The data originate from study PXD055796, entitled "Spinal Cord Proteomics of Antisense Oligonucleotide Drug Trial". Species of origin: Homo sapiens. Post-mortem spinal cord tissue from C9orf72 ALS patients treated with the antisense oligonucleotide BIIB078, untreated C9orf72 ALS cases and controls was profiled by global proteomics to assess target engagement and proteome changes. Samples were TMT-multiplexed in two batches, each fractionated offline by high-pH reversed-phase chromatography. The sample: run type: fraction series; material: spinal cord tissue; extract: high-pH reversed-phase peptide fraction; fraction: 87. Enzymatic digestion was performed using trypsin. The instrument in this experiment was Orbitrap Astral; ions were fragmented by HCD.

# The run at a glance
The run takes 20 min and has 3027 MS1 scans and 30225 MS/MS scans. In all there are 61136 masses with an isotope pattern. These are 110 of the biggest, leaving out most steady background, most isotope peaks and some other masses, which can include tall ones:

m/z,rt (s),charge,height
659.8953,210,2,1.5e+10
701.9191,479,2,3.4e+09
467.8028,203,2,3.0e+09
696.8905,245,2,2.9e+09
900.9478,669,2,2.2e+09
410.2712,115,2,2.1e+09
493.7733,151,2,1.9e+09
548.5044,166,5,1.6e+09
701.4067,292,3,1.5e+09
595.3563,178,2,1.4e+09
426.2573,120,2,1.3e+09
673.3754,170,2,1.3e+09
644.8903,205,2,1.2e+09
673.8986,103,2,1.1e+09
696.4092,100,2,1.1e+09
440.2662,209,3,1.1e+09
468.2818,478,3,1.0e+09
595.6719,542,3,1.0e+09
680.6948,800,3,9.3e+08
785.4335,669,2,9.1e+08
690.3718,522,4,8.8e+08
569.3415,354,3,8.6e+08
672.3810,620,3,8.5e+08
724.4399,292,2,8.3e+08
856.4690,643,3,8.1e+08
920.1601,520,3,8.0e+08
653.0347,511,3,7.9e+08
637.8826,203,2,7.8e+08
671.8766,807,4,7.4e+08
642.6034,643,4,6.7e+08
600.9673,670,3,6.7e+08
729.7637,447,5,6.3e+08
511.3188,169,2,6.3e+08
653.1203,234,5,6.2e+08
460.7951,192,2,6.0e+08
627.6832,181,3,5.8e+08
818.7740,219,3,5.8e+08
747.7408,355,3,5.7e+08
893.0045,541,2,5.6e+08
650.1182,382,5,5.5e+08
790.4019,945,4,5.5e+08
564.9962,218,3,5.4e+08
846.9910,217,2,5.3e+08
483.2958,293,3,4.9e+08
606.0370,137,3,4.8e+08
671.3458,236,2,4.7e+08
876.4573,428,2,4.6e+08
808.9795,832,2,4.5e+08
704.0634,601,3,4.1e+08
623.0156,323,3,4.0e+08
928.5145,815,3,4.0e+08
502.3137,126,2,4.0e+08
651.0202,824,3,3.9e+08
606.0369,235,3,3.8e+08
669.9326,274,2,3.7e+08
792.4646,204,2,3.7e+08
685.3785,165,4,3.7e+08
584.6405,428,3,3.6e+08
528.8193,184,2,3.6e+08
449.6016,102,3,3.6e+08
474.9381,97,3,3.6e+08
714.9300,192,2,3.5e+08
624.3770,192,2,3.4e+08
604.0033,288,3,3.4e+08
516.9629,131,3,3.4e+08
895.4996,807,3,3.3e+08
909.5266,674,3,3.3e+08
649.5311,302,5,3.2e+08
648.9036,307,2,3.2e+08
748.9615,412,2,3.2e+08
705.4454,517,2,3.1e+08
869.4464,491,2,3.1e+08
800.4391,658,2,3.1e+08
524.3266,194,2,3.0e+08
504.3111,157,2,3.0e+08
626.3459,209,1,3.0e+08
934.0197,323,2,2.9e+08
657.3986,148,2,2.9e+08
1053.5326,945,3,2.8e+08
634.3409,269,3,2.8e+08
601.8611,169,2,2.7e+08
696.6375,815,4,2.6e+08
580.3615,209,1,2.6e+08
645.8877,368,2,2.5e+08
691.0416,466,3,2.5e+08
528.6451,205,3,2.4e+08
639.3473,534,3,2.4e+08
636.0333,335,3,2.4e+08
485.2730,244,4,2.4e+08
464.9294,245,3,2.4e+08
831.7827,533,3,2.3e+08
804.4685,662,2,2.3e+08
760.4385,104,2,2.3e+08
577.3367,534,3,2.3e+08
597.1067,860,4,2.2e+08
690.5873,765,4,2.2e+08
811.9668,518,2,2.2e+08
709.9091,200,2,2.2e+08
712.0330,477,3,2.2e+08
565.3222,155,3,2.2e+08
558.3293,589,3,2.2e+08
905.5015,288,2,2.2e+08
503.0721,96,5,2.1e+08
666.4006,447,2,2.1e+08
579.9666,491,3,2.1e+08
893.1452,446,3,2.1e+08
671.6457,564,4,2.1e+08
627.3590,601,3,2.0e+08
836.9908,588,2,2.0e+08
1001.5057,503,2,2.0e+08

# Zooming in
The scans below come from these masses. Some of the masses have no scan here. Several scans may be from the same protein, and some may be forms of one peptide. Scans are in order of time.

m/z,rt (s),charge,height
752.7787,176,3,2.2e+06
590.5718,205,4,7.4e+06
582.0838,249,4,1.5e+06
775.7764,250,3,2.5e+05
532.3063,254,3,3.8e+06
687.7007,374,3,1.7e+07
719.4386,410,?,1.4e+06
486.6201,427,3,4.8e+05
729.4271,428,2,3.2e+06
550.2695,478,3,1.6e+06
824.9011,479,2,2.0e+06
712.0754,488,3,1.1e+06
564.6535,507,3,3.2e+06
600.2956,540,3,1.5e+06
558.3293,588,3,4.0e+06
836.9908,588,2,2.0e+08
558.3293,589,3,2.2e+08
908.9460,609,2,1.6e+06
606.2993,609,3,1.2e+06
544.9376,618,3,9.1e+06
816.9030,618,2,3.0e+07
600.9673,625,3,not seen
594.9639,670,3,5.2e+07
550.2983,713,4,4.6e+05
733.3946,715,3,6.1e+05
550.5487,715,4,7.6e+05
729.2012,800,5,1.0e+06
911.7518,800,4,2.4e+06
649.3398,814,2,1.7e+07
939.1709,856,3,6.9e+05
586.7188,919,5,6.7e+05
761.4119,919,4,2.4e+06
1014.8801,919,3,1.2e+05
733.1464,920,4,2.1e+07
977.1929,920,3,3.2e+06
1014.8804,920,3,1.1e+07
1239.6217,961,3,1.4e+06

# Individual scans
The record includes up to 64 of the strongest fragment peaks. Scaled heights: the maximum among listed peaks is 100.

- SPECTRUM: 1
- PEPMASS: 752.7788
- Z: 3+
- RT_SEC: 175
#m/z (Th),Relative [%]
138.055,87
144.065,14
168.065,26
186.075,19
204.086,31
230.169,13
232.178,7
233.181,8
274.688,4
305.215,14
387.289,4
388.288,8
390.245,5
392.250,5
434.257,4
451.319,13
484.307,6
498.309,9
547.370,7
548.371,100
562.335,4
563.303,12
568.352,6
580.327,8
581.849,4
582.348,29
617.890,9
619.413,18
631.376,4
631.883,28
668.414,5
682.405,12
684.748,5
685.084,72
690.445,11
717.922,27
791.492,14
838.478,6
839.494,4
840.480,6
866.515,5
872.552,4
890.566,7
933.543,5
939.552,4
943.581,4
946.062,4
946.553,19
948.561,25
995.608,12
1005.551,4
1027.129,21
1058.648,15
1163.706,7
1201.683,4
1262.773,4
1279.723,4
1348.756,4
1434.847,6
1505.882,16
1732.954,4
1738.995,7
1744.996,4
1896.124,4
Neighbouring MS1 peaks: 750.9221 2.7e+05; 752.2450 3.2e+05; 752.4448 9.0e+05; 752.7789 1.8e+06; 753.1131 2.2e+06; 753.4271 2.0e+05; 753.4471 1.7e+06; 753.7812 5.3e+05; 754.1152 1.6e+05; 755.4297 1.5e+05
Top hit: [TMTpro]-EEK[TMTpro]PAVT[Glycan:O-HexNAc1]AAPK[TMTpro] (fairly high, 90%)
Explained peaks:
  138.055 HexNAc fragment oxonium
  144.065 HexNAc fragment oxonium
  168.065 HexNAc-2H2O oxonium
  186.075 HexNAc-H2O oxonium
  204.086 HexNAc oxonium
  274.688 y2^2
  305.215 tag ion
  434.257 b1
  451.319 y1
  498.309 b3^2
  548.371 y2
  563.303 b2
  582.348 b5^2
  619.413 y3
  631.883 b6^2
  682.405 b7^2
  685.084 Y0^3
  690.445 y4
  717.922 b8^2
  791.492 y5
  872.552 y6-H2O
  890.566 y6
  943.581 y7-H2O
  995.608 b3
  1027.129 Y0^2
  1058.648 y8
  1163.706 b5
  1262.773 b6
  1434.847 b8
  1505.882 b9

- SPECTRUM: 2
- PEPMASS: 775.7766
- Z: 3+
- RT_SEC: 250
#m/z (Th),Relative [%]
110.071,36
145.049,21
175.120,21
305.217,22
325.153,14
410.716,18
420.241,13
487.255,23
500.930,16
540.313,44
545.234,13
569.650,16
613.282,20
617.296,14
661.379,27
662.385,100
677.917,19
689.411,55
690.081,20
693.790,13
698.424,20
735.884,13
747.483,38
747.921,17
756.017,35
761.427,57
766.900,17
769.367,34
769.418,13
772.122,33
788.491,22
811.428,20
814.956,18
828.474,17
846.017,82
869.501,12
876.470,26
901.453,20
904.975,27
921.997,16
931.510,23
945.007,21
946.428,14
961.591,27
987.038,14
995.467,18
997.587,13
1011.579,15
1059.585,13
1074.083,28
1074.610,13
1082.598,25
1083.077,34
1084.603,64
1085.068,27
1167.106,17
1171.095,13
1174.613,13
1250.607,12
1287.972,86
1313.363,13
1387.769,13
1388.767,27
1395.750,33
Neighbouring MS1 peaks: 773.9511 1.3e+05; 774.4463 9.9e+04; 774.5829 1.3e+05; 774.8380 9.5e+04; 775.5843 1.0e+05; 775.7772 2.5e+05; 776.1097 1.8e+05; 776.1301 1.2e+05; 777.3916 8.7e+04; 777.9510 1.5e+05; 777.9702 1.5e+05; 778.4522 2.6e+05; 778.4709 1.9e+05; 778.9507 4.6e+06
Top hit: [TMTpro]-VLGDVIEVHGK[TMTpro]HEER (high, 99%)
Explained peaks:
  110.071 imm. H
  175.120 y1
  662.385 b10^2
  689.411 b4
  769.418 y10^2
  788.491 b5
  876.470 y12^2
  904.975 y13^2
  1011.579 b13^2
  1059.585 y6

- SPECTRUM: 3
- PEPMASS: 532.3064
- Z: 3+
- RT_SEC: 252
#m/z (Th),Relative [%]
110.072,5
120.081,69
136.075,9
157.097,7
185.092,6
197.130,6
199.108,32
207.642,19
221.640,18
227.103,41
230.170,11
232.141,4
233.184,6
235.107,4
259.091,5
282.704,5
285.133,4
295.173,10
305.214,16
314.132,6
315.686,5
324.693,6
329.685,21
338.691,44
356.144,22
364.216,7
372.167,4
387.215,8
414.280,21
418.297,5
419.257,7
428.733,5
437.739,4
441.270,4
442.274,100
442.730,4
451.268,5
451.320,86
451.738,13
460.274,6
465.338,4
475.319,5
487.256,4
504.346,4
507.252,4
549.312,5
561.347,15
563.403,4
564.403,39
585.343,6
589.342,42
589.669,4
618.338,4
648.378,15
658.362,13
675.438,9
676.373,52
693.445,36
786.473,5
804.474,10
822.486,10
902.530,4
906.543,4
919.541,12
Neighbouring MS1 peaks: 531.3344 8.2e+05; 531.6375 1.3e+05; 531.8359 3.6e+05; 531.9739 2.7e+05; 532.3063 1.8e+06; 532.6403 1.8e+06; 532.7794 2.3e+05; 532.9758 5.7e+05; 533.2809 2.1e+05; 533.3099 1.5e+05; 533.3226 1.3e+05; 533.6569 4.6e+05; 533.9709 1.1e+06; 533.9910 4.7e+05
Top hit: [TMTpro]-HFSPEELK[TMTpro] (high, 99%)
Explained peaks:
  110.072 imm. H
  120.081 imm. F
  157.097 internal SP-CO
  185.092 internal SP
  199.108 internal PE-CO
  221.640 b1^2
  227.103 internal PE
  235.107 internal FS
  259.091 internal EE
  282.704 y2^2
  295.173 b2^2
  305.214 tag ion
  314.132 internal SPE
  329.685 b3-H2O^2
  338.691 b3^2
  356.144 internal PEE
  387.215 b4^2
  414.280 a1
  442.274 b1
  442.730 b5-H2O^2
  451.268 y5-H2O^2
  451.320 y1
  451.738 b5^2
  460.274 y5^2
  507.252 b6-H2O^2
  561.347 a2
  564.403 y2
  589.342 b2
  648.378 a3
  658.362 b3-H2O
  675.438 y3-H2O
  676.373 b3
  693.445 y3
  804.474 y4-H2O
  822.486 y4
  919.541 y5

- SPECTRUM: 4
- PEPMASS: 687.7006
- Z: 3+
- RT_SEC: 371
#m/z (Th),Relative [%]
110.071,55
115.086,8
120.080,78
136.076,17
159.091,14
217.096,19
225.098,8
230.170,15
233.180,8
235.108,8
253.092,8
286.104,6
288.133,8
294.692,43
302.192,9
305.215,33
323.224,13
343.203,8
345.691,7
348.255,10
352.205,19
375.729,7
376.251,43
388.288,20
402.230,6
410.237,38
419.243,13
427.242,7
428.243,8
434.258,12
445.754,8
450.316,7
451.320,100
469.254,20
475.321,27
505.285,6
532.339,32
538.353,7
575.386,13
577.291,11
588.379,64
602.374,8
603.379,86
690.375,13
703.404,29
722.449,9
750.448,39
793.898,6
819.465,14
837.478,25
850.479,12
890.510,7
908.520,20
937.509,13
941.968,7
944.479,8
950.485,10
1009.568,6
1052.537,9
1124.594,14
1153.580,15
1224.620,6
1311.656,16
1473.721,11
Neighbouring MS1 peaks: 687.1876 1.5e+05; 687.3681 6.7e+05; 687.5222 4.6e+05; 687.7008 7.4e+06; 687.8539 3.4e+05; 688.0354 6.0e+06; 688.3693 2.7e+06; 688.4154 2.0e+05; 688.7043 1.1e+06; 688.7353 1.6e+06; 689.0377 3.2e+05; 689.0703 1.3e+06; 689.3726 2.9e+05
Top hit: [TMTpro]-AVGAFSATDSFDHK[TMTpro] (high, 99%)
Explained peaks:
  110.071 imm. H
  120.080 imm. F
  217.096 internal FS-H2O
  225.098 internal DH-CO
  235.108 internal FS
  253.092 internal DH
  294.692 y2^2
  305.215 tag ion
  343.203 y3-H2O^2
  348.255 a1
  352.205 y3^2
  376.251 b1
  451.320 y1
  469.254 y5^2
  475.321 b2
  532.339 b3
  575.386 a4
  577.291 y7^2
  588.379 y2
  603.379 b4
  703.404 y3
  722.449 a5
  750.448 b5
  793.898 y12^2
  819.465 b6-H2O
  837.478 b6
  850.479 y4
  890.510 b7-H2O
  908.520 b7
  937.509 y5
  1009.568 b8
  1052.537 y6
  1124.594 b9
  1153.580 y7
  1224.620 y8
  1311.656 y9
  1473.721 b12

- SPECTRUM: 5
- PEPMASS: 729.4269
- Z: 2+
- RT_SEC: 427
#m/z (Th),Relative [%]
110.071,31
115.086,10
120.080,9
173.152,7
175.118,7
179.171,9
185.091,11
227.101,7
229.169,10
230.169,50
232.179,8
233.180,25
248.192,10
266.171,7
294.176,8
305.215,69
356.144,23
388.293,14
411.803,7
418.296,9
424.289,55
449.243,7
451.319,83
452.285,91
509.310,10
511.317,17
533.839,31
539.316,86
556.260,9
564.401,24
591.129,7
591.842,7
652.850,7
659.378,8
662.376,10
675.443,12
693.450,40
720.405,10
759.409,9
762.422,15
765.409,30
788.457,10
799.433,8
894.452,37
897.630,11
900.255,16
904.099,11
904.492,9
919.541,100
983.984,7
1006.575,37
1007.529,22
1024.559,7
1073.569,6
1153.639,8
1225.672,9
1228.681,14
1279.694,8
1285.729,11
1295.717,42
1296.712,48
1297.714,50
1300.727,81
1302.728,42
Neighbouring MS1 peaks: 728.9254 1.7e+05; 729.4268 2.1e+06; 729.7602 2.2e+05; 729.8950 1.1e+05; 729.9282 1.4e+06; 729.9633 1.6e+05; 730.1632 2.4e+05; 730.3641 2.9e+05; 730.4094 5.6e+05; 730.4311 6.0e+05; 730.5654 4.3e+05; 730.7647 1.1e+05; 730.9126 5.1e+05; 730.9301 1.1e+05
Compared with scan 3, this peptide measures about 137.06 Da lighter. Recurring here: scan 3's y1, y2, y3 and y5. Moved by the same mass: that scan's b2 to 452.285 (b1 here), b3 to 539.316 (b2 here).
Top hit: [TMTpro]-FSPEELK[TMTpro] (fairly high, 95%)
Explained peaks:
  120.080 imm. F
  185.091 internal SP
  227.101 internal PE
  305.215 tag ion
  356.144 internal PEE
  424.289 a1
  451.319 y1
  452.285 b1
  511.317 a2
  539.316 b2
  564.401 y2
  675.443 y3-H2O
  693.450 y3
  765.409 b4
  894.452 b5
  919.541 y5
  1006.575 y6
  1007.529 b6

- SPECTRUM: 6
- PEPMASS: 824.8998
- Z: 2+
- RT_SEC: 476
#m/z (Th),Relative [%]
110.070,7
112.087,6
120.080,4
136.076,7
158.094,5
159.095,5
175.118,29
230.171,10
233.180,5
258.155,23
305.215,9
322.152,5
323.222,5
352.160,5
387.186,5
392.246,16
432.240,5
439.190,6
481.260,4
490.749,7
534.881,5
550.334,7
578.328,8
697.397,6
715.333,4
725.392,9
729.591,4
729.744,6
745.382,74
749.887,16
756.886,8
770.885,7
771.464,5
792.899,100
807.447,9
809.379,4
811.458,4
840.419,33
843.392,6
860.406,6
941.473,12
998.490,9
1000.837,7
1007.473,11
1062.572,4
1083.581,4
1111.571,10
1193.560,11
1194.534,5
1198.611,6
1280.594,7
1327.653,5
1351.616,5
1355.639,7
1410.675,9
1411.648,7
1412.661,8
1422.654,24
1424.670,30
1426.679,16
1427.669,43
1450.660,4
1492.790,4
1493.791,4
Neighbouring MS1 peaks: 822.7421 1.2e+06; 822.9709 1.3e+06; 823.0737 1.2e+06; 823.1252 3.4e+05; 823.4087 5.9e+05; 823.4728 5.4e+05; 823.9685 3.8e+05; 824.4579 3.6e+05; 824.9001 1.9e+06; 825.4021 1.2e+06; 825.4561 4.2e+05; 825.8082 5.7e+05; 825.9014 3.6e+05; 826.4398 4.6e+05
Top hit: [TMTpro]-SWFDTGLSEM[Oxidation]R (high, 99%)
Explained peaks:
  112.087 imm. R-NH3
  120.080 imm. F
  158.094 y1-NH3
  175.118 y1
  258.155 y2-CH4SO
  305.215 tag ion
  322.152 y2
  387.186 internal DTGL
  392.246 b1
  550.334 a2
  578.328 b2
  697.397 a3
  725.392 b3
  745.382 y7-CH4SO
  792.899 parent-CH4SO^2
  809.379 y7
  840.419 b4
  860.406 y8-CH4SO
  941.473 b5
  998.490 b6
  1007.473 y9-CH4SO
  1083.581 a7
  1111.571 b7
  1193.560 y10-CH4SO
  1198.611 b8
  1327.653 b9
  1410.675 b10-CH4SO

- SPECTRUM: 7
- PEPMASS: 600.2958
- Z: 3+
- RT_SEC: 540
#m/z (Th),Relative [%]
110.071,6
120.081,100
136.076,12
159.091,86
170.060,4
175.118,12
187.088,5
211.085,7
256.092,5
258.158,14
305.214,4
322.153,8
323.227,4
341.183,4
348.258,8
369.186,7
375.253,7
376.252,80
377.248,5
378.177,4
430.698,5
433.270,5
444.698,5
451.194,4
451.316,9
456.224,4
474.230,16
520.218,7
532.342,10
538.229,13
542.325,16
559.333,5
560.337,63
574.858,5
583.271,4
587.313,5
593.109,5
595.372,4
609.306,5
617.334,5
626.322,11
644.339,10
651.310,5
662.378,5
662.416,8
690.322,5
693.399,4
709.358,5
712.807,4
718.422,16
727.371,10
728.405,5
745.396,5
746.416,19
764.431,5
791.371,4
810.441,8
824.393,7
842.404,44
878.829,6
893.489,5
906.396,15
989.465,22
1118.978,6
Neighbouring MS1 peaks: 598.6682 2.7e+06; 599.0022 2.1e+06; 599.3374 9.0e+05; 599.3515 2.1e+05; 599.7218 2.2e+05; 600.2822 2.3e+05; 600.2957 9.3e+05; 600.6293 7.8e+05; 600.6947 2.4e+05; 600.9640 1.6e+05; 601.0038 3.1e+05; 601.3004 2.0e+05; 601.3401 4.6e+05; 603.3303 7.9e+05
Top hit: unidentified

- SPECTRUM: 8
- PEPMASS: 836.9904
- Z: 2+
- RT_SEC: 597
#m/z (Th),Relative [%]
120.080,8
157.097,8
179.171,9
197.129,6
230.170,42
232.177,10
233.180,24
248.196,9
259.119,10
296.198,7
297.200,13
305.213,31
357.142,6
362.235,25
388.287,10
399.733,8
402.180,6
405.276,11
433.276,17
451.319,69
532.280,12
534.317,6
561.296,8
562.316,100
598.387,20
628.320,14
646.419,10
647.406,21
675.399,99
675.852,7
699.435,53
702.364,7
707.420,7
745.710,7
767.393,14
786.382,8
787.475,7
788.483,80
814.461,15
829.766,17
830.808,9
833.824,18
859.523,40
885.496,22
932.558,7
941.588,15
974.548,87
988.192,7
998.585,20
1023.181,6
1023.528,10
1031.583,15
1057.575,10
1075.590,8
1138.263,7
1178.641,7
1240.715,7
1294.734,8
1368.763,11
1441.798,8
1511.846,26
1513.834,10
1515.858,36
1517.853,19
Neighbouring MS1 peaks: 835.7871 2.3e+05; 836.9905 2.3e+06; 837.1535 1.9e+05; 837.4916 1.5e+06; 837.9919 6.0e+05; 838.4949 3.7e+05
Top hit: [TMTpro]-GAEILADTFK[TMTpro] (high, 99%)
Explained peaks:
  120.080 imm. F
  305.213 tag ion
  362.235 b1
  405.276 a2
  433.276 b2
  451.319 y1
  534.317 a3
  562.316 b3
  598.387 y2
  647.406 a4
  675.399 b4
  699.435 y3
  788.483 b5
  814.461 y4
  859.523 b6
  885.496 y5
  974.548 b7
  998.585 y6
  1057.575 b8-H2O
  1075.590 b8
  1240.715 y8
  1294.734 y9-NH3

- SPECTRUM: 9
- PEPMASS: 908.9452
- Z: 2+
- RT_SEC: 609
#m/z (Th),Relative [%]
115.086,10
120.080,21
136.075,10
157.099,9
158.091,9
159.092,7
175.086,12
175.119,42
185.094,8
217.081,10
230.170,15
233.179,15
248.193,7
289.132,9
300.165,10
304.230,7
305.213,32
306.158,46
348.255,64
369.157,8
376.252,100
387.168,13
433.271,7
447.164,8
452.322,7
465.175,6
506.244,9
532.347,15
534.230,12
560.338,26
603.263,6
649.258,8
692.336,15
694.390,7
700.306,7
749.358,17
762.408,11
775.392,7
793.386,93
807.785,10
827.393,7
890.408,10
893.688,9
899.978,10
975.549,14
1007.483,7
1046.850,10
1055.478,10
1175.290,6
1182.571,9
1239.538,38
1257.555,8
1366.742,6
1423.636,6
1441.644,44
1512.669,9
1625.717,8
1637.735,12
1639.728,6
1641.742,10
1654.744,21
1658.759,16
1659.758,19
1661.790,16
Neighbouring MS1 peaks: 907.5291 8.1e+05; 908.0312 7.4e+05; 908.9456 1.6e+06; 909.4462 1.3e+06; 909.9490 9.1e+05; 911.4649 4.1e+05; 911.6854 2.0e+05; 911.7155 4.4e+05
Top hit: [TMTpro]-APSW[Oxidation]FDTGLSEMR (fairly high, 90%)
Explained peaks:
  120.080 imm. F
  157.099 internal PS-CO
  158.091 y1-NH3
  159.092 imm. W
  175.119 y1
  185.094 internal PS
  217.081 internal DT
  289.132 y2-NH3
  305.213 tag ion
  306.158 y2
  348.255 a1
  369.157 internal PSW[Oxidation]-H2O
  376.252 b1
  387.168 internal PSW[Oxidation]
  465.175 internal W[Oxidation]FD
  532.347 a3
  534.230 internal PSW[Oxidation]F
  560.338 b3
  649.258 internal PSW[Oxidation]FD
  692.336 y6
  762.408 b4
  793.386 y7
  890.408 y8-H2O
  1055.478 y9
  1182.571 b8
  1239.538 y10-H2O
  1257.555 y10
  1423.636 y12-H2O
  1441.644 y12

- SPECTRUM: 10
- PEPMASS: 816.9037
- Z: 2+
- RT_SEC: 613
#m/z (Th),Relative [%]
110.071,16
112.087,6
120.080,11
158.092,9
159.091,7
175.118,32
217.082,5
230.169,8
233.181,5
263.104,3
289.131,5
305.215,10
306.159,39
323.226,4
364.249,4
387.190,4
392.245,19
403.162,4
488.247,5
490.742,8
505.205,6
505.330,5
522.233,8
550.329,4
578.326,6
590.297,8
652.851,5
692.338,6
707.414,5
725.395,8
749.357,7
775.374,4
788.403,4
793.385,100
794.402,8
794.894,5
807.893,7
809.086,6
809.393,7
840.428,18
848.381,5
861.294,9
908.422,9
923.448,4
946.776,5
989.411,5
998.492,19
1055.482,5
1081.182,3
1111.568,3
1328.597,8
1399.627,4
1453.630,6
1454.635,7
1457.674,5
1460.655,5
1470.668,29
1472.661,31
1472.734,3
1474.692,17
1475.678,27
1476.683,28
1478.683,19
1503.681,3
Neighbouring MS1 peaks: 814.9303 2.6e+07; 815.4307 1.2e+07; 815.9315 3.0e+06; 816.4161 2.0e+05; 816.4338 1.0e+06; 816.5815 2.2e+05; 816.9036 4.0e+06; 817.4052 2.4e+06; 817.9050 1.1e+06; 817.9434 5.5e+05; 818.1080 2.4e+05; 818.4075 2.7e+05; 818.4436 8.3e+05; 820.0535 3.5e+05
Against scan 6, the neutral mass is about 15.99 Da lighter. The peaks in common include scan 6's b1, b2, b3, b4, b6, b7 and y1. Moved by the same mass: scan 6's y2 to 306.159, y7 to 793.385.
Top hit: [TMTpro]-SWFDTGLSEMR (high, 99%)
Explained peaks:
  112.087 imm. R-NH3
  120.080 imm. F
  158.092 y1-NH3
  159.091 imm. W
  175.118 y1
  217.082 internal DT
  263.104 internal FD
  289.131 y2-NH3
  305.215 tag ion
  306.159 y2
  364.249 a1
  387.190 internal DTGL
  392.245 b1
  505.205 y4-NH3
  522.233 y4
  550.329 a2
  578.326 b2
  692.338 y6
  725.395 b3
  775.374 y7-H2O
  793.385 y7
  807.893 parent-H2O^2
  840.428 b4
  908.422 y8
  923.448 b5-H2O
  998.492 b6
  1055.482 y9
  1111.568 b7

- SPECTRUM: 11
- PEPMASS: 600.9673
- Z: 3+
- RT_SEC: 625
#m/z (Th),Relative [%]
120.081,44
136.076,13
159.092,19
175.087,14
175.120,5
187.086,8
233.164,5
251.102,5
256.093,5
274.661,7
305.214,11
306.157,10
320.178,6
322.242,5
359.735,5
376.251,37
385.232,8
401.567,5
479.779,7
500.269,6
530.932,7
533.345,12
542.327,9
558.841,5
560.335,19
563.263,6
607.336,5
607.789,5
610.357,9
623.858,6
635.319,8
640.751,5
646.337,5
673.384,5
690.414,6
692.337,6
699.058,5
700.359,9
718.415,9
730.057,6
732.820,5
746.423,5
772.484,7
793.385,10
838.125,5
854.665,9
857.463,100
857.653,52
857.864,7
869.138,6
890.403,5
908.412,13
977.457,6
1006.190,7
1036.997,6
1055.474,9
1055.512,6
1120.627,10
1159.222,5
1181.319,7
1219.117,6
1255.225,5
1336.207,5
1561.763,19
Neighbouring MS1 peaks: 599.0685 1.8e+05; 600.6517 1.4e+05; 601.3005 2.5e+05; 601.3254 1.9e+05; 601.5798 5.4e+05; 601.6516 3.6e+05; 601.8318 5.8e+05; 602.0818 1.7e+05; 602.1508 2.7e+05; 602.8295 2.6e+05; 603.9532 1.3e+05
Compared with scan 9, this peptide measures about 16.00 Da lighter. Recurring here: scan 9's b1, b3, y1, y2, y6, y7 and y9. Shifted by that mass: scan 9's b4 to 746.423.
Top hit: [TMTpro]-APSWFDTGLSEMR (high, 99%)
Explained peaks:
  120.081 imm. F
  159.092 imm. W
  175.120 y1
  305.214 tag ion
  306.157 y2
  376.251 b1
  542.327 b3-H2O
  560.335 b3
  635.319 y5
  692.337 y6
  718.415 a4
  746.423 b4
  793.385 y7
  890.403 y8-H2O
  908.412 y8
  1055.474 y9

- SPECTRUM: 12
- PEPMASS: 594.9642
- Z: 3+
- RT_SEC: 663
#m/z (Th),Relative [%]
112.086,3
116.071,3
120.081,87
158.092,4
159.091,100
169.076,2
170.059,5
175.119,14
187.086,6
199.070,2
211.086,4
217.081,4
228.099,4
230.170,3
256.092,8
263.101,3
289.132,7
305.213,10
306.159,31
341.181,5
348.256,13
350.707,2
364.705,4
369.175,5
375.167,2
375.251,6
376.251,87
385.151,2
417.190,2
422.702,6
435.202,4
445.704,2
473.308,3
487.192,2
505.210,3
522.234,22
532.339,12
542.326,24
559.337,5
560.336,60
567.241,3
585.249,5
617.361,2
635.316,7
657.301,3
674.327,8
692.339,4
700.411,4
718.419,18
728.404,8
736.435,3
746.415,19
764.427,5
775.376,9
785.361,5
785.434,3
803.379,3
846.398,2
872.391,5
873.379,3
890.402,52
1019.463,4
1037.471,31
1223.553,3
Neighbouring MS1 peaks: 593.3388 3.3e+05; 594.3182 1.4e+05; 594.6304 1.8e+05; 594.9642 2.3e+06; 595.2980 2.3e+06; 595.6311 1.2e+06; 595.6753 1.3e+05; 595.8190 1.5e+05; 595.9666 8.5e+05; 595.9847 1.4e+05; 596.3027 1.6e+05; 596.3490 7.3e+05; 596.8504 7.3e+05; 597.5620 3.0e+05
Against scan 11, the neutral mass is about 18.01 Da lighter. Recurring here: that scan's b1, b3, b4, y1, y2, y5 and y6. Moved by the same mass: scan 11's y7 to 775.376, y8 to 890.402, y9 to 1037.471.
Top hit: [TMTpro]-APSWFDT[Dehydrated]GLSEMR (medium, 80%); alternatively [TMTpro]-APSWFD[Dehydrated]TGLSEMR (very low, 10%)
The fragments leave the site open.
Explained peaks (first sequence):
  112.086 imm. R-NH3
  120.081 imm. F
  158.092 y1-NH3
  159.091 imm. W
  175.119 y1
  199.070 internal DT[Dehydrated]
  217.081 internal SE
  256.092 internal DT[Dehydrated]G
  263.101 internal FD
  289.132 y2-NH3
  305.213 tag ion
  306.159 y2
  341.181 internal T[Dehydrated]GLS
  348.256 a1
  369.175 internal DT[Dehydrated]GL
  376.251 b1
  417.190 y3-H2O
  435.202 y3
  445.704 y8^2
  473.308 b2
  505.210 y4-NH3
  522.234 y4
  532.339 a3
  542.326 b3-H2O
  560.336 b3
  635.316 y5
  674.327 y6-H2O
  692.339 y6
  718.419 a4
  728.404 b4-H2O
  746.415 b4
  775.376 y7
  872.391 y8-H2O
  873.379 y8-NH3
  890.402 y8
  1019.463 y9-H2O
  1037.471 y9
  1223.553 y10

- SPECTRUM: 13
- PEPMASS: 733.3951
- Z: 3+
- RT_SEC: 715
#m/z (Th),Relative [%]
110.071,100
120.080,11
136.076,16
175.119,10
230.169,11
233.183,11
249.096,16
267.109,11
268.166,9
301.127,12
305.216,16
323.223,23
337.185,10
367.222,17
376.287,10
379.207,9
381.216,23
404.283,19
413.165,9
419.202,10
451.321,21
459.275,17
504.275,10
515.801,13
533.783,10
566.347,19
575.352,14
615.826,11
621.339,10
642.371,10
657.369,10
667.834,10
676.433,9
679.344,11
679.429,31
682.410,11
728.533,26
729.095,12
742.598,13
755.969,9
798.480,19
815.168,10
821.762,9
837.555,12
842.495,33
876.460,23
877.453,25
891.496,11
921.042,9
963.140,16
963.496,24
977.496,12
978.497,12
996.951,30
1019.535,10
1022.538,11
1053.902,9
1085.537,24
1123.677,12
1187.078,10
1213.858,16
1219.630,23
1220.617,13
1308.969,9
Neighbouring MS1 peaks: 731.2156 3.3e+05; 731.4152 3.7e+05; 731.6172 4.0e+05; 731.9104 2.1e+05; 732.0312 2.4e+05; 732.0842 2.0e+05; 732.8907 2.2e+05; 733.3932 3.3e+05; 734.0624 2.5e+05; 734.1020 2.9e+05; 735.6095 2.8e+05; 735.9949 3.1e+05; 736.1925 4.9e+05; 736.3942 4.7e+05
Top hit: [TMTpro]-VGGGWDTLEHYLDK[TMTpro] (high, 99%)
Explained peaks:
  110.071 imm. H
  136.076 imm. Y
  301.127 internal GGW
  305.216 tag ion
  376.287 a1
  404.283 b1
  451.321 y1
  566.347 y2
  575.352 b4
  679.429 y3
  842.495 y4
  876.460 b6
  977.496 b7
  978.497 b7 iso1
  1219.630 b9

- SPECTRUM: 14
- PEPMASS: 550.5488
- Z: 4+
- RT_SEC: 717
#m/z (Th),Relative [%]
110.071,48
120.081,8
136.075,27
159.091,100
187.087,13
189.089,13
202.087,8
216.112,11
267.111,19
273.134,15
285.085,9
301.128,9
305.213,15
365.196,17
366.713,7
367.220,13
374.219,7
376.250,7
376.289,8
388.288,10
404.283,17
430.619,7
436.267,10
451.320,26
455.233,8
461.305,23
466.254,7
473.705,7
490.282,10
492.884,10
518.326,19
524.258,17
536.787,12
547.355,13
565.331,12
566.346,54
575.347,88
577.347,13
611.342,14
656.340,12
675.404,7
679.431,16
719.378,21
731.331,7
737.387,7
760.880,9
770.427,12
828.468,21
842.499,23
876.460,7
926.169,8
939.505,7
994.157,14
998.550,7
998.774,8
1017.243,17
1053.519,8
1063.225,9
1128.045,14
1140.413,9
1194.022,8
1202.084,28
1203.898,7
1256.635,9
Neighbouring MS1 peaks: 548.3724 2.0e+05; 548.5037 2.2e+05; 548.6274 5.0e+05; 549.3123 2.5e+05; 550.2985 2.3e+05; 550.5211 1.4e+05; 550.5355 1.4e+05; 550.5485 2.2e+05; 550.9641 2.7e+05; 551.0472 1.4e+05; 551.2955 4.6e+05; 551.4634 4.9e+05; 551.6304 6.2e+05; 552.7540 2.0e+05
Top hit: [TMTpro]-VGGGWDTLEHYLDK[TMTpro] selected as M+1 (high, 99%)
Explained peaks:
  110.071 imm. H
  136.075 imm. Y
  159.091 imm. W
  267.111 internal EH
  273.134 internal HY-CO
  301.128 internal HY
  305.213 tag ion
  376.289 a1
  404.283 b1
  451.320 y1
  461.305 b2
  490.282 y5^2
  518.326 b3
  547.355 a4
  566.346 y2
  575.347 b4
  611.342 y7^2
  679.431 y3
  719.378 y9^2
  842.499 y4
  876.460 b6

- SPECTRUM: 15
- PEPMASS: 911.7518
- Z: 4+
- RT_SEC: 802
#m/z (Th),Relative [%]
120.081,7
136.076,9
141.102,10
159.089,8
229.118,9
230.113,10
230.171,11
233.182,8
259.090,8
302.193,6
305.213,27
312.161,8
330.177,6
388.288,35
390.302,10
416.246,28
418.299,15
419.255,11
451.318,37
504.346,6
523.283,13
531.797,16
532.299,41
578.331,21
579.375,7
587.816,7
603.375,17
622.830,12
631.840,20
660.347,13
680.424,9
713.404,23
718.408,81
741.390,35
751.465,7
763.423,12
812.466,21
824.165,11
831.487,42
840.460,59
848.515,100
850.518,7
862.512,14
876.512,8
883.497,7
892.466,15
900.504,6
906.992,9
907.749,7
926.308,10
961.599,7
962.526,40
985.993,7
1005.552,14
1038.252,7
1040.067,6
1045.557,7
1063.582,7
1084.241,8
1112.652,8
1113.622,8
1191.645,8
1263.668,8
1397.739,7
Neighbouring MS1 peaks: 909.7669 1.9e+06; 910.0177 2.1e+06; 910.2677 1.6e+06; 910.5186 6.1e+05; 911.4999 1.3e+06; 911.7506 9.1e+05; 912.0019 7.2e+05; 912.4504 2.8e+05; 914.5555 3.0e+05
Top hit: [TMTpro]-NIADLMTQAGVEELESENK[TMTpro]IPATQK[TMTpro] selected as M+2 (high, 99%)
Explained peaks:
  229.118 internal DL
  230.113 internal TQ
  259.090 internal EE
  305.213 tag ion
  416.246 y5-NH3^2
  419.255 b1
  451.318 y1
  504.346 a2
  579.375 y2
  603.375 b3
  680.424 y3
  718.408 b4
  751.465 y4
  763.423 internal SENK[TMTpro]
  831.487 b5
  848.515 y5
  862.512 y10^2
  906.992 parent-NH3^4
  961.599 y6
  962.526 b6
  1045.557 b7-H2O
  1063.582 b7
  1191.645 b8
  1397.739 b20^2

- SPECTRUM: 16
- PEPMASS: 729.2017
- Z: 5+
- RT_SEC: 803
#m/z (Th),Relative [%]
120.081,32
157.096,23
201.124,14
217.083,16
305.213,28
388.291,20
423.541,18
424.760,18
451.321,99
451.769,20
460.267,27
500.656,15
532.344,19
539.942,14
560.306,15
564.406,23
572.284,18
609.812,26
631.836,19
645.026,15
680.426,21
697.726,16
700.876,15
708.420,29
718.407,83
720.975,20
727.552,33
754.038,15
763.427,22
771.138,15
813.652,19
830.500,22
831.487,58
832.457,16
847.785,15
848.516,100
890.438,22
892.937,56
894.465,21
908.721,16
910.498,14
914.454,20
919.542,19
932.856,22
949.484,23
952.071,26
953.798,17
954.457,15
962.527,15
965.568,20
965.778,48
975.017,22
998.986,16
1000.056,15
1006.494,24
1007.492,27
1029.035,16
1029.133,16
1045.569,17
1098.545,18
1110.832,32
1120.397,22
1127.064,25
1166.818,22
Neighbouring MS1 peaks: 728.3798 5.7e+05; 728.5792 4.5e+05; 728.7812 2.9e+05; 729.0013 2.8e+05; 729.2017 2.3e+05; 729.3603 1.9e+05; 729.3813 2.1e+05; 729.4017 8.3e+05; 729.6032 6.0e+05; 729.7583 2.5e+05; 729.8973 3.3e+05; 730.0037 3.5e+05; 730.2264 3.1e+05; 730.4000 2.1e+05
Top hit: [TMTpro]-NIADLMTQAGVEELESENK[TMTpro]IPATQK[TMTpro] (fairly high, 90%)
Explained peaks:
  305.213 tag ion
  424.760 y5^2
  451.321 y1
  532.344 b2
  680.426 y3
  718.407 b4
  763.427 internal SENK[TMTpro]
  830.500 y5-H2O
  831.487 b5
  848.516 y5
  962.527 b6
  1045.569 b7-H2O

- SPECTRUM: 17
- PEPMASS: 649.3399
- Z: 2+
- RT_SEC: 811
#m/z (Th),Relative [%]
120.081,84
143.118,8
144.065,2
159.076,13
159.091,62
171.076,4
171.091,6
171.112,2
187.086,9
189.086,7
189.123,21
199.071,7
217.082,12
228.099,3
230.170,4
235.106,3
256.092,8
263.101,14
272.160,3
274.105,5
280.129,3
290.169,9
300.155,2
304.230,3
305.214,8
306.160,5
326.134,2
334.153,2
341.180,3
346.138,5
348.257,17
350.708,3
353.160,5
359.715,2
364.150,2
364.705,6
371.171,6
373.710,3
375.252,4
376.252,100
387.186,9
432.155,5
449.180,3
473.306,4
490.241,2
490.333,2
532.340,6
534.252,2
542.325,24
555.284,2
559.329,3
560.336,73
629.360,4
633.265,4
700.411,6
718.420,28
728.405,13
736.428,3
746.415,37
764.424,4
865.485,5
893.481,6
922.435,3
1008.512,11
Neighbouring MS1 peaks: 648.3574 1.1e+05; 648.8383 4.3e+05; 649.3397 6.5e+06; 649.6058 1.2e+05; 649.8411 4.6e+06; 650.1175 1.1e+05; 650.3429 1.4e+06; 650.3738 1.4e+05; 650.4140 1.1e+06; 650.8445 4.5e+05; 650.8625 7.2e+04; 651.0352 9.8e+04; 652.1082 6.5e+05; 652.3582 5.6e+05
Against scan 11, the neutral mass is about 503.21 Da lighter. Shared peaks include that scan's b1, b3 and b4. Moved by the same mass: scan 11's y6 to 189.123 (y2 here), y7 to 290.169 (y3 here).
Top hit: [TMTpro]-APSWFDTGL (high, 99%)
Explained peaks:
  120.081 imm. F
  159.076 internal TG
  159.091 imm. W
  171.112 y2-H2O
  189.086 internal DT-CO
  189.123 y2
  199.071 internal DT-H2O
  217.082 internal DT
  235.106 internal FD-CO
  256.092 internal DTG-H2O
  263.101 internal FD
  272.160 y3-H2O
  274.105 internal DTG
  290.169 y3
  305.214 tag ion
  306.160 internal WF-CO
  334.153 internal WF
  346.138 internal FDT-H2O
  348.257 a1
  353.160 internal PSW-H2O
  364.150 internal FDT
  371.171 internal PSW
  376.252 b1
  387.186 y4-H2O
  449.180 internal WFD
  473.306 b2
  532.340 a3
  534.252 y5-H2O
  542.325 b3-H2O
  560.336 b3
  633.265 internal PSWFD
  718.420 a4
  728.405 b4-H2O
  746.415 b4
  865.485 a5
  893.481 b5
  922.435 y8
  1008.512 b6

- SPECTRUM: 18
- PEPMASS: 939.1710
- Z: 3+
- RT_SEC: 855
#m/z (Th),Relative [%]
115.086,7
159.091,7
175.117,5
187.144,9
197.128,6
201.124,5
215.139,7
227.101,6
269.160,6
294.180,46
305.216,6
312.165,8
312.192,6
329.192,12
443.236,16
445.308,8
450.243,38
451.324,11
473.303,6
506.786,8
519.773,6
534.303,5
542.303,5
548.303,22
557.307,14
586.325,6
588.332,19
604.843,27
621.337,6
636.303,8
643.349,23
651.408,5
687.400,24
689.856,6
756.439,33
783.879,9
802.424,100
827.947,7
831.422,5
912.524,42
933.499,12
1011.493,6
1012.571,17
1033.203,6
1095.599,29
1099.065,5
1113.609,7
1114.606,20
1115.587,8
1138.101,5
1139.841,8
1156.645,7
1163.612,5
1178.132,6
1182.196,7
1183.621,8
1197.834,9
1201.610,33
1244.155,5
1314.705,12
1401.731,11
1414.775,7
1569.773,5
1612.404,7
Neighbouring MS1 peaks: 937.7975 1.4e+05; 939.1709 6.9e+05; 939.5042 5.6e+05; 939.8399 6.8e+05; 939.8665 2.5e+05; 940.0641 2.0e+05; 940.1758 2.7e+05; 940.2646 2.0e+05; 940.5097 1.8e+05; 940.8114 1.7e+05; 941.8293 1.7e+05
Top hit: [TMTpro]-PADVDPLTITSSLSSDGVLTVNGPR (high, 99%)
Explained peaks:
  175.117 y1
  187.144 internal LT-CO
  197.128 internal LT-H2O
  201.124 internal SL
  215.139 internal LT
  294.180 internal PLT-H2O
  305.216 tag ion
  312.165 y3-NH3
  312.192 internal PLT
  329.192 y3
  443.236 y4
  445.308 a2
  473.303 b2
  542.303 y5
  588.332 b3
  643.349 y6
  687.400 b4
  756.439 y7
  802.424 b5
  912.524 y9
  933.499 parent-NH3^3
  1012.571 b7
  1095.599 b8-H2O
  1113.609 b8
  1183.621 y12-H2O
  1201.610 y12
  1314.705 y13
  1401.731 y14
  1414.775 b11

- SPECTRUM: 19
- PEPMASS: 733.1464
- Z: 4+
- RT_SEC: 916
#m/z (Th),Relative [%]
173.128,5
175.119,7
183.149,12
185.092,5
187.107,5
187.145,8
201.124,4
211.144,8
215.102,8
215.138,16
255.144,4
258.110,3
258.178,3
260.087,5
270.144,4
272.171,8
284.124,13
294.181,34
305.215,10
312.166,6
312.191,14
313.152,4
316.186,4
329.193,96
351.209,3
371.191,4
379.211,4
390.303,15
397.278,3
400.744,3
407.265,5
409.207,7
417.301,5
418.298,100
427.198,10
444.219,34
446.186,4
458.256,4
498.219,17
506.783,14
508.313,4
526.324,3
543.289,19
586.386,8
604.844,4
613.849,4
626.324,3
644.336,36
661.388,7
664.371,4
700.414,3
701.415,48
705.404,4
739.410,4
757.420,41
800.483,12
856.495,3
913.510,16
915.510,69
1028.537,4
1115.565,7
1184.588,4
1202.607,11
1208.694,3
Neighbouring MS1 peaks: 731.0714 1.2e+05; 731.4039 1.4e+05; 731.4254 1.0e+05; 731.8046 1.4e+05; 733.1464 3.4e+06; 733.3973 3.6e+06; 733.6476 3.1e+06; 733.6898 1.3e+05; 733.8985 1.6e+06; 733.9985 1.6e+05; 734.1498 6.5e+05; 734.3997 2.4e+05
Against scan 18, the neutral mass is about 114.07 Da heavier. Recurring here: that scan's y1 and y3. Moved by the same mass: scan 18's y6 to 757.420 (y7 here).
Top hit: [TMTpro]-IPADVDPLTITSSLSSDGVLTVN[Deamidated]GPR (high, 99%)
Explained peaks:
  173.128 internal SL-CO
  175.119 y1
  183.149 internal PL-CO
  187.107 internal DV-CO
  187.145 internal LT-CO
  201.124 internal SL
  211.144 internal PL
  215.102 internal DV
  215.138 internal LT
  255.144 y2-NH3
  260.087 internal SDG
  272.171 y2
  284.124 internal PAD
  294.181 internal PLT-H2O
  305.215 tag ion
  312.166 y3-NH3
  312.191 internal PLT
  316.186 internal TIT
  329.193 y3
  379.211 y7^2
  390.303 a1
  418.298 b1
  427.198 y4-NH3
  444.219 y4
  498.219 internal PADVD
  526.324 internal PLTIT
  543.289 y5
  586.386 b3
  626.324 y6-H2O
  644.336 y6
  701.415 b4
  739.410 y7-H2O
  757.420 y7
  800.483 b5
  856.495 y8
  913.510 y9
  915.510 b6
  1028.537 y10
  1115.565 y11
  1184.588 y12-H2O
  1202.607 y12
  1208.694 b9-H2O

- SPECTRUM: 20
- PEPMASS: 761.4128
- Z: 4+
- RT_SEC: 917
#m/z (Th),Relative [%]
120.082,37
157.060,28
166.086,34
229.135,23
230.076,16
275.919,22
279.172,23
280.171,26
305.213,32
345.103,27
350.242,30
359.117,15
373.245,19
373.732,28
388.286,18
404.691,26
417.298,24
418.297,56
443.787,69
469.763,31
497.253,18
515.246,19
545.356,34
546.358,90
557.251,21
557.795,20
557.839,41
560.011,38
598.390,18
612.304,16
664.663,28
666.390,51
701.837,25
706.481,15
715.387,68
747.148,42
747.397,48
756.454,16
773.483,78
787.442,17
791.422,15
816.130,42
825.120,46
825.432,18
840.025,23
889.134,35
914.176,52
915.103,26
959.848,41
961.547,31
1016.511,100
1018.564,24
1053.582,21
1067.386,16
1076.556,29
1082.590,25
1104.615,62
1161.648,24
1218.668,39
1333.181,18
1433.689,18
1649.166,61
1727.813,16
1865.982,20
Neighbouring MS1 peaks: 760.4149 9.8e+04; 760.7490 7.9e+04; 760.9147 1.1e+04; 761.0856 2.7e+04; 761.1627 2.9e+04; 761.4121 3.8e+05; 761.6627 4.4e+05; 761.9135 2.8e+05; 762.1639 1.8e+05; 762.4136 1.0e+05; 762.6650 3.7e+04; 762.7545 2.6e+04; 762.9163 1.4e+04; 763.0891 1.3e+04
Top hit: [TMTpro]-LQLNIVEMK[TMTpro]DENATLDGGDVLF (fairly high, 90%)
Explained peaks:
  120.082 imm. F
  166.086 y1
  230.076 internal DGG
  279.172 y2
  305.213 tag ion
  345.103 internal DGGD
  359.117 internal DEN
  418.297 b1
  546.358 b2
  756.454 b4-NH3
  773.483 b4
  791.422 internal K[TMTpro]DEN
  961.547 b11^2
  1018.564 b12^2
  1104.615 b14^2
  1218.668 b16^2
  1333.181 b19^2

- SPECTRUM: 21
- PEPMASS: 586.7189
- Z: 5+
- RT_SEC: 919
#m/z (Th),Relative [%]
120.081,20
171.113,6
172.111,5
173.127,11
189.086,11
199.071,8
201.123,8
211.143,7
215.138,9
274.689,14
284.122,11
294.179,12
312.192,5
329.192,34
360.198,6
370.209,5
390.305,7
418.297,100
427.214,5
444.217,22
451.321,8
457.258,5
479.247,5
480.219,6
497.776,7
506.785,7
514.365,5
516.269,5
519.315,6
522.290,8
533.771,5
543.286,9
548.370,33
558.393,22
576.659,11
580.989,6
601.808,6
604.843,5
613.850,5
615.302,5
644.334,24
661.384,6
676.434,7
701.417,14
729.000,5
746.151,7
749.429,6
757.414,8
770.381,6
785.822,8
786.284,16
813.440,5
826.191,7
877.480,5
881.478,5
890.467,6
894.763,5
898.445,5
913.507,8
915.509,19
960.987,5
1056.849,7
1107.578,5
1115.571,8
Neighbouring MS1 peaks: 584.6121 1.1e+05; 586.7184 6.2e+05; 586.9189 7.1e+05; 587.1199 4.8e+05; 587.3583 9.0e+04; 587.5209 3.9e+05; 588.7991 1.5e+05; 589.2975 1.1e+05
The same neutral mass as scan 19, in a different charge state and at about the same time. Shared peaks include scan 19's b6, y3, y4, y5, y6, y7, y9 and y11.
Top hit: [TMTpro]-IPADVDPLTITSSLSSDGVLTVN[Deamidated]GPR (fairly high, 90%)
Explained peaks:
  173.127 internal SL-CO
  189.086 internal TS
  201.123 internal SL
  211.143 internal PL
  215.138 internal LT
  284.122 internal PAD
  294.179 internal PLT-H2O
  312.192 internal PLT
  329.192 y3
  370.209 y7-H2O^2
  390.305 a1
  418.297 b1
  427.214 internal DPLT
  444.217 y4
  457.258 y9^2
  543.286 y5
  558.393 a3
  601.808 y12^2
  644.334 y6
  701.417 b4
  757.414 y7
  913.507 y9
  915.509 b6
  1115.571 y11

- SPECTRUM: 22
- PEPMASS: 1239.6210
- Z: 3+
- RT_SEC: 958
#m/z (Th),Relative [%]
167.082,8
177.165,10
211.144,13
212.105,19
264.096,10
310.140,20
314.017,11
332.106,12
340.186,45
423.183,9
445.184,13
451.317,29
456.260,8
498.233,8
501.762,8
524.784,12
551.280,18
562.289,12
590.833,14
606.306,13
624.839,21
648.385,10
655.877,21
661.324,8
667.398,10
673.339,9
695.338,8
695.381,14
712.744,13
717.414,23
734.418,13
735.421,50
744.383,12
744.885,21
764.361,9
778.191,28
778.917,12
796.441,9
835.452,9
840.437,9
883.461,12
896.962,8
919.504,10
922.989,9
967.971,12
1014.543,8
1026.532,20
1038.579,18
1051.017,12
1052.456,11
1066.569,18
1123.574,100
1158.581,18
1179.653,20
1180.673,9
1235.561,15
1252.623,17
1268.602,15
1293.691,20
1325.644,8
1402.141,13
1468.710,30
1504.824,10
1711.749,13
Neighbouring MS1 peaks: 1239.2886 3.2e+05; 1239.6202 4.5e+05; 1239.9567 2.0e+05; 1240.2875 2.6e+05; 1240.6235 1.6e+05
Top hit: no reliable match

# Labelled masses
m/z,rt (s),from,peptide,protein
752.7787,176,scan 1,[TMTpro]-EEK[TMTpro]PAVT[Glycan:O-HexNAc1]AAPK[TMTpro],CRYAB
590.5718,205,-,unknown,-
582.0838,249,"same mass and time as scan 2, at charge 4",[TMTpro]-VLGDVIEVHGK[TMTpro]HEER,CRYAB
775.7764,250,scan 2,[TMTpro]-VLGDVIEVHGK[TMTpro]HEER,CRYAB
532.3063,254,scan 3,[TMTpro]-HFSPEELK[TMTpro],CRYAB
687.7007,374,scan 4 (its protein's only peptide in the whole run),[TMTpro]-AVGAFSATDSFDHK[TMTpro],PVALB (rests on one peptide)
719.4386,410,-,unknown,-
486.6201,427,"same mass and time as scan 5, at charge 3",[TMTpro]-FSPEELK[TMTpro],CRYAB
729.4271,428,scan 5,[TMTpro]-FSPEELK[TMTpro],CRYAB
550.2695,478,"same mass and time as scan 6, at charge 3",[TMTpro]-SWFDTGLSEM[Oxidation]R,CRYAB
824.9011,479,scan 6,[TMTpro]-SWFDTGLSEM[Oxidation]R,CRYAB
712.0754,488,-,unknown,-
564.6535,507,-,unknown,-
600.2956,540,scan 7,unknown,-
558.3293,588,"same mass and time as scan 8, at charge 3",[TMTpro]-GAEILADTFK[TMTpro],DDAH1
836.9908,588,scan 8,[TMTpro]-GAEILADTFK[TMTpro],DDAH1
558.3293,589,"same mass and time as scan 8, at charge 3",[TMTpro]-GAEILADTFK[TMTpro],DDAH1
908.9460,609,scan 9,[TMTpro]-APSW[Oxidation]FDTGLSEMR,CRYAB
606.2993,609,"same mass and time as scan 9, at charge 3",[TMTpro]-APSW[Oxidation]FDTGLSEMR,CRYAB
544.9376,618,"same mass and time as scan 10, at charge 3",[TMTpro]-SWFDTGLSEMR,CRYAB
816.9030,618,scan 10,[TMTpro]-SWFDTGLSEMR,CRYAB
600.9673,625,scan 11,[TMTpro]-APSWFDTGLSEMR,CRYAB
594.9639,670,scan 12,[TMTpro]-APSWFDT[Dehydrated]GLSEMR (site uncertain),CRYAB
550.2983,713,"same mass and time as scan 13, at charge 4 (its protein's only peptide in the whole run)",[TMTpro]-VGGGWDTLEHYLDK[TMTpro],GAS2L1 (rests on one peptide)
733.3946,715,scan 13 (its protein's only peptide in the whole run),[TMTpro]-VGGGWDTLEHYLDK[TMTpro],GAS2L1 (rests on one peptide)
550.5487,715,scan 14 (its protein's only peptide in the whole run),[TMTpro]-VGGGWDTLEHYLDK[TMTpro] selected as M+1,GAS2L1 (rests on one peptide)
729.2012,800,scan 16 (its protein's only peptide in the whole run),[TMTpro]-NIADLMTQAGVEELESENK[TMTpro]IPATQK[TMTpro],HSBP1 (rests on one peptide)
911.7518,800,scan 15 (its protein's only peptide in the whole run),[TMTpro]-NIADLMTQAGVEELESENK[TMTpro]IPATQK[TMTpro] selected as M+2,HSBP1 (rests on one peptide)
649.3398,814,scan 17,[TMTpro]-APSWFDTGL,CRYAB
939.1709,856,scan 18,[TMTpro]-PADVDPLTITSSLSSDGVLTVNGPR,CRYAB
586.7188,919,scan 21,[TMTpro]-IPADVDPLTITSSLSSDGVLTVN[Deamidated]GPR,CRYAB
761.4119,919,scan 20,[TMTpro]-LQLNIVEMK[TMTpro]DENATLDGGDVLF,DDAH1
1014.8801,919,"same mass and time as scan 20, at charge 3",[TMTpro]-LQLNIVEMK[TMTpro]DENATLDGGDVLF,DDAH1
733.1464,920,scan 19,[TMTpro]-IPADVDPLTITSSLSSDGVLTVN[Deamidated]GPR,CRYAB
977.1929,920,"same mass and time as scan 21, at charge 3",[TMTpro]-IPADVDPLTITSSLSSDGVLTVN[Deamidated]GPR,CRYAB
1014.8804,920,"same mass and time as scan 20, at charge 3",[TMTpro]-LQLNIVEMK[TMTpro]DENATLDGGDVLF,DDAH1
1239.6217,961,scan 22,unknown,-

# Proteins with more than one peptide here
- Scans 1, 2, 3, 5, 6, 9, 10, 11, 12, 17, 18, 19 and 21: 9 peptides of Alpha-crystallin B chain (CRYAB, P02511). These scans cover residues 57-69, 83-90, 93-107, 124-149 and 164-174 of its 175 residues.
- Scans 8 and 20: 2 peptides of N(G),N(G)-dimethylarginine dimethylaminohydrolase 1 (DDAH1, O94760). These scans cover residues 112-133 and 150-159 of its 285 residues.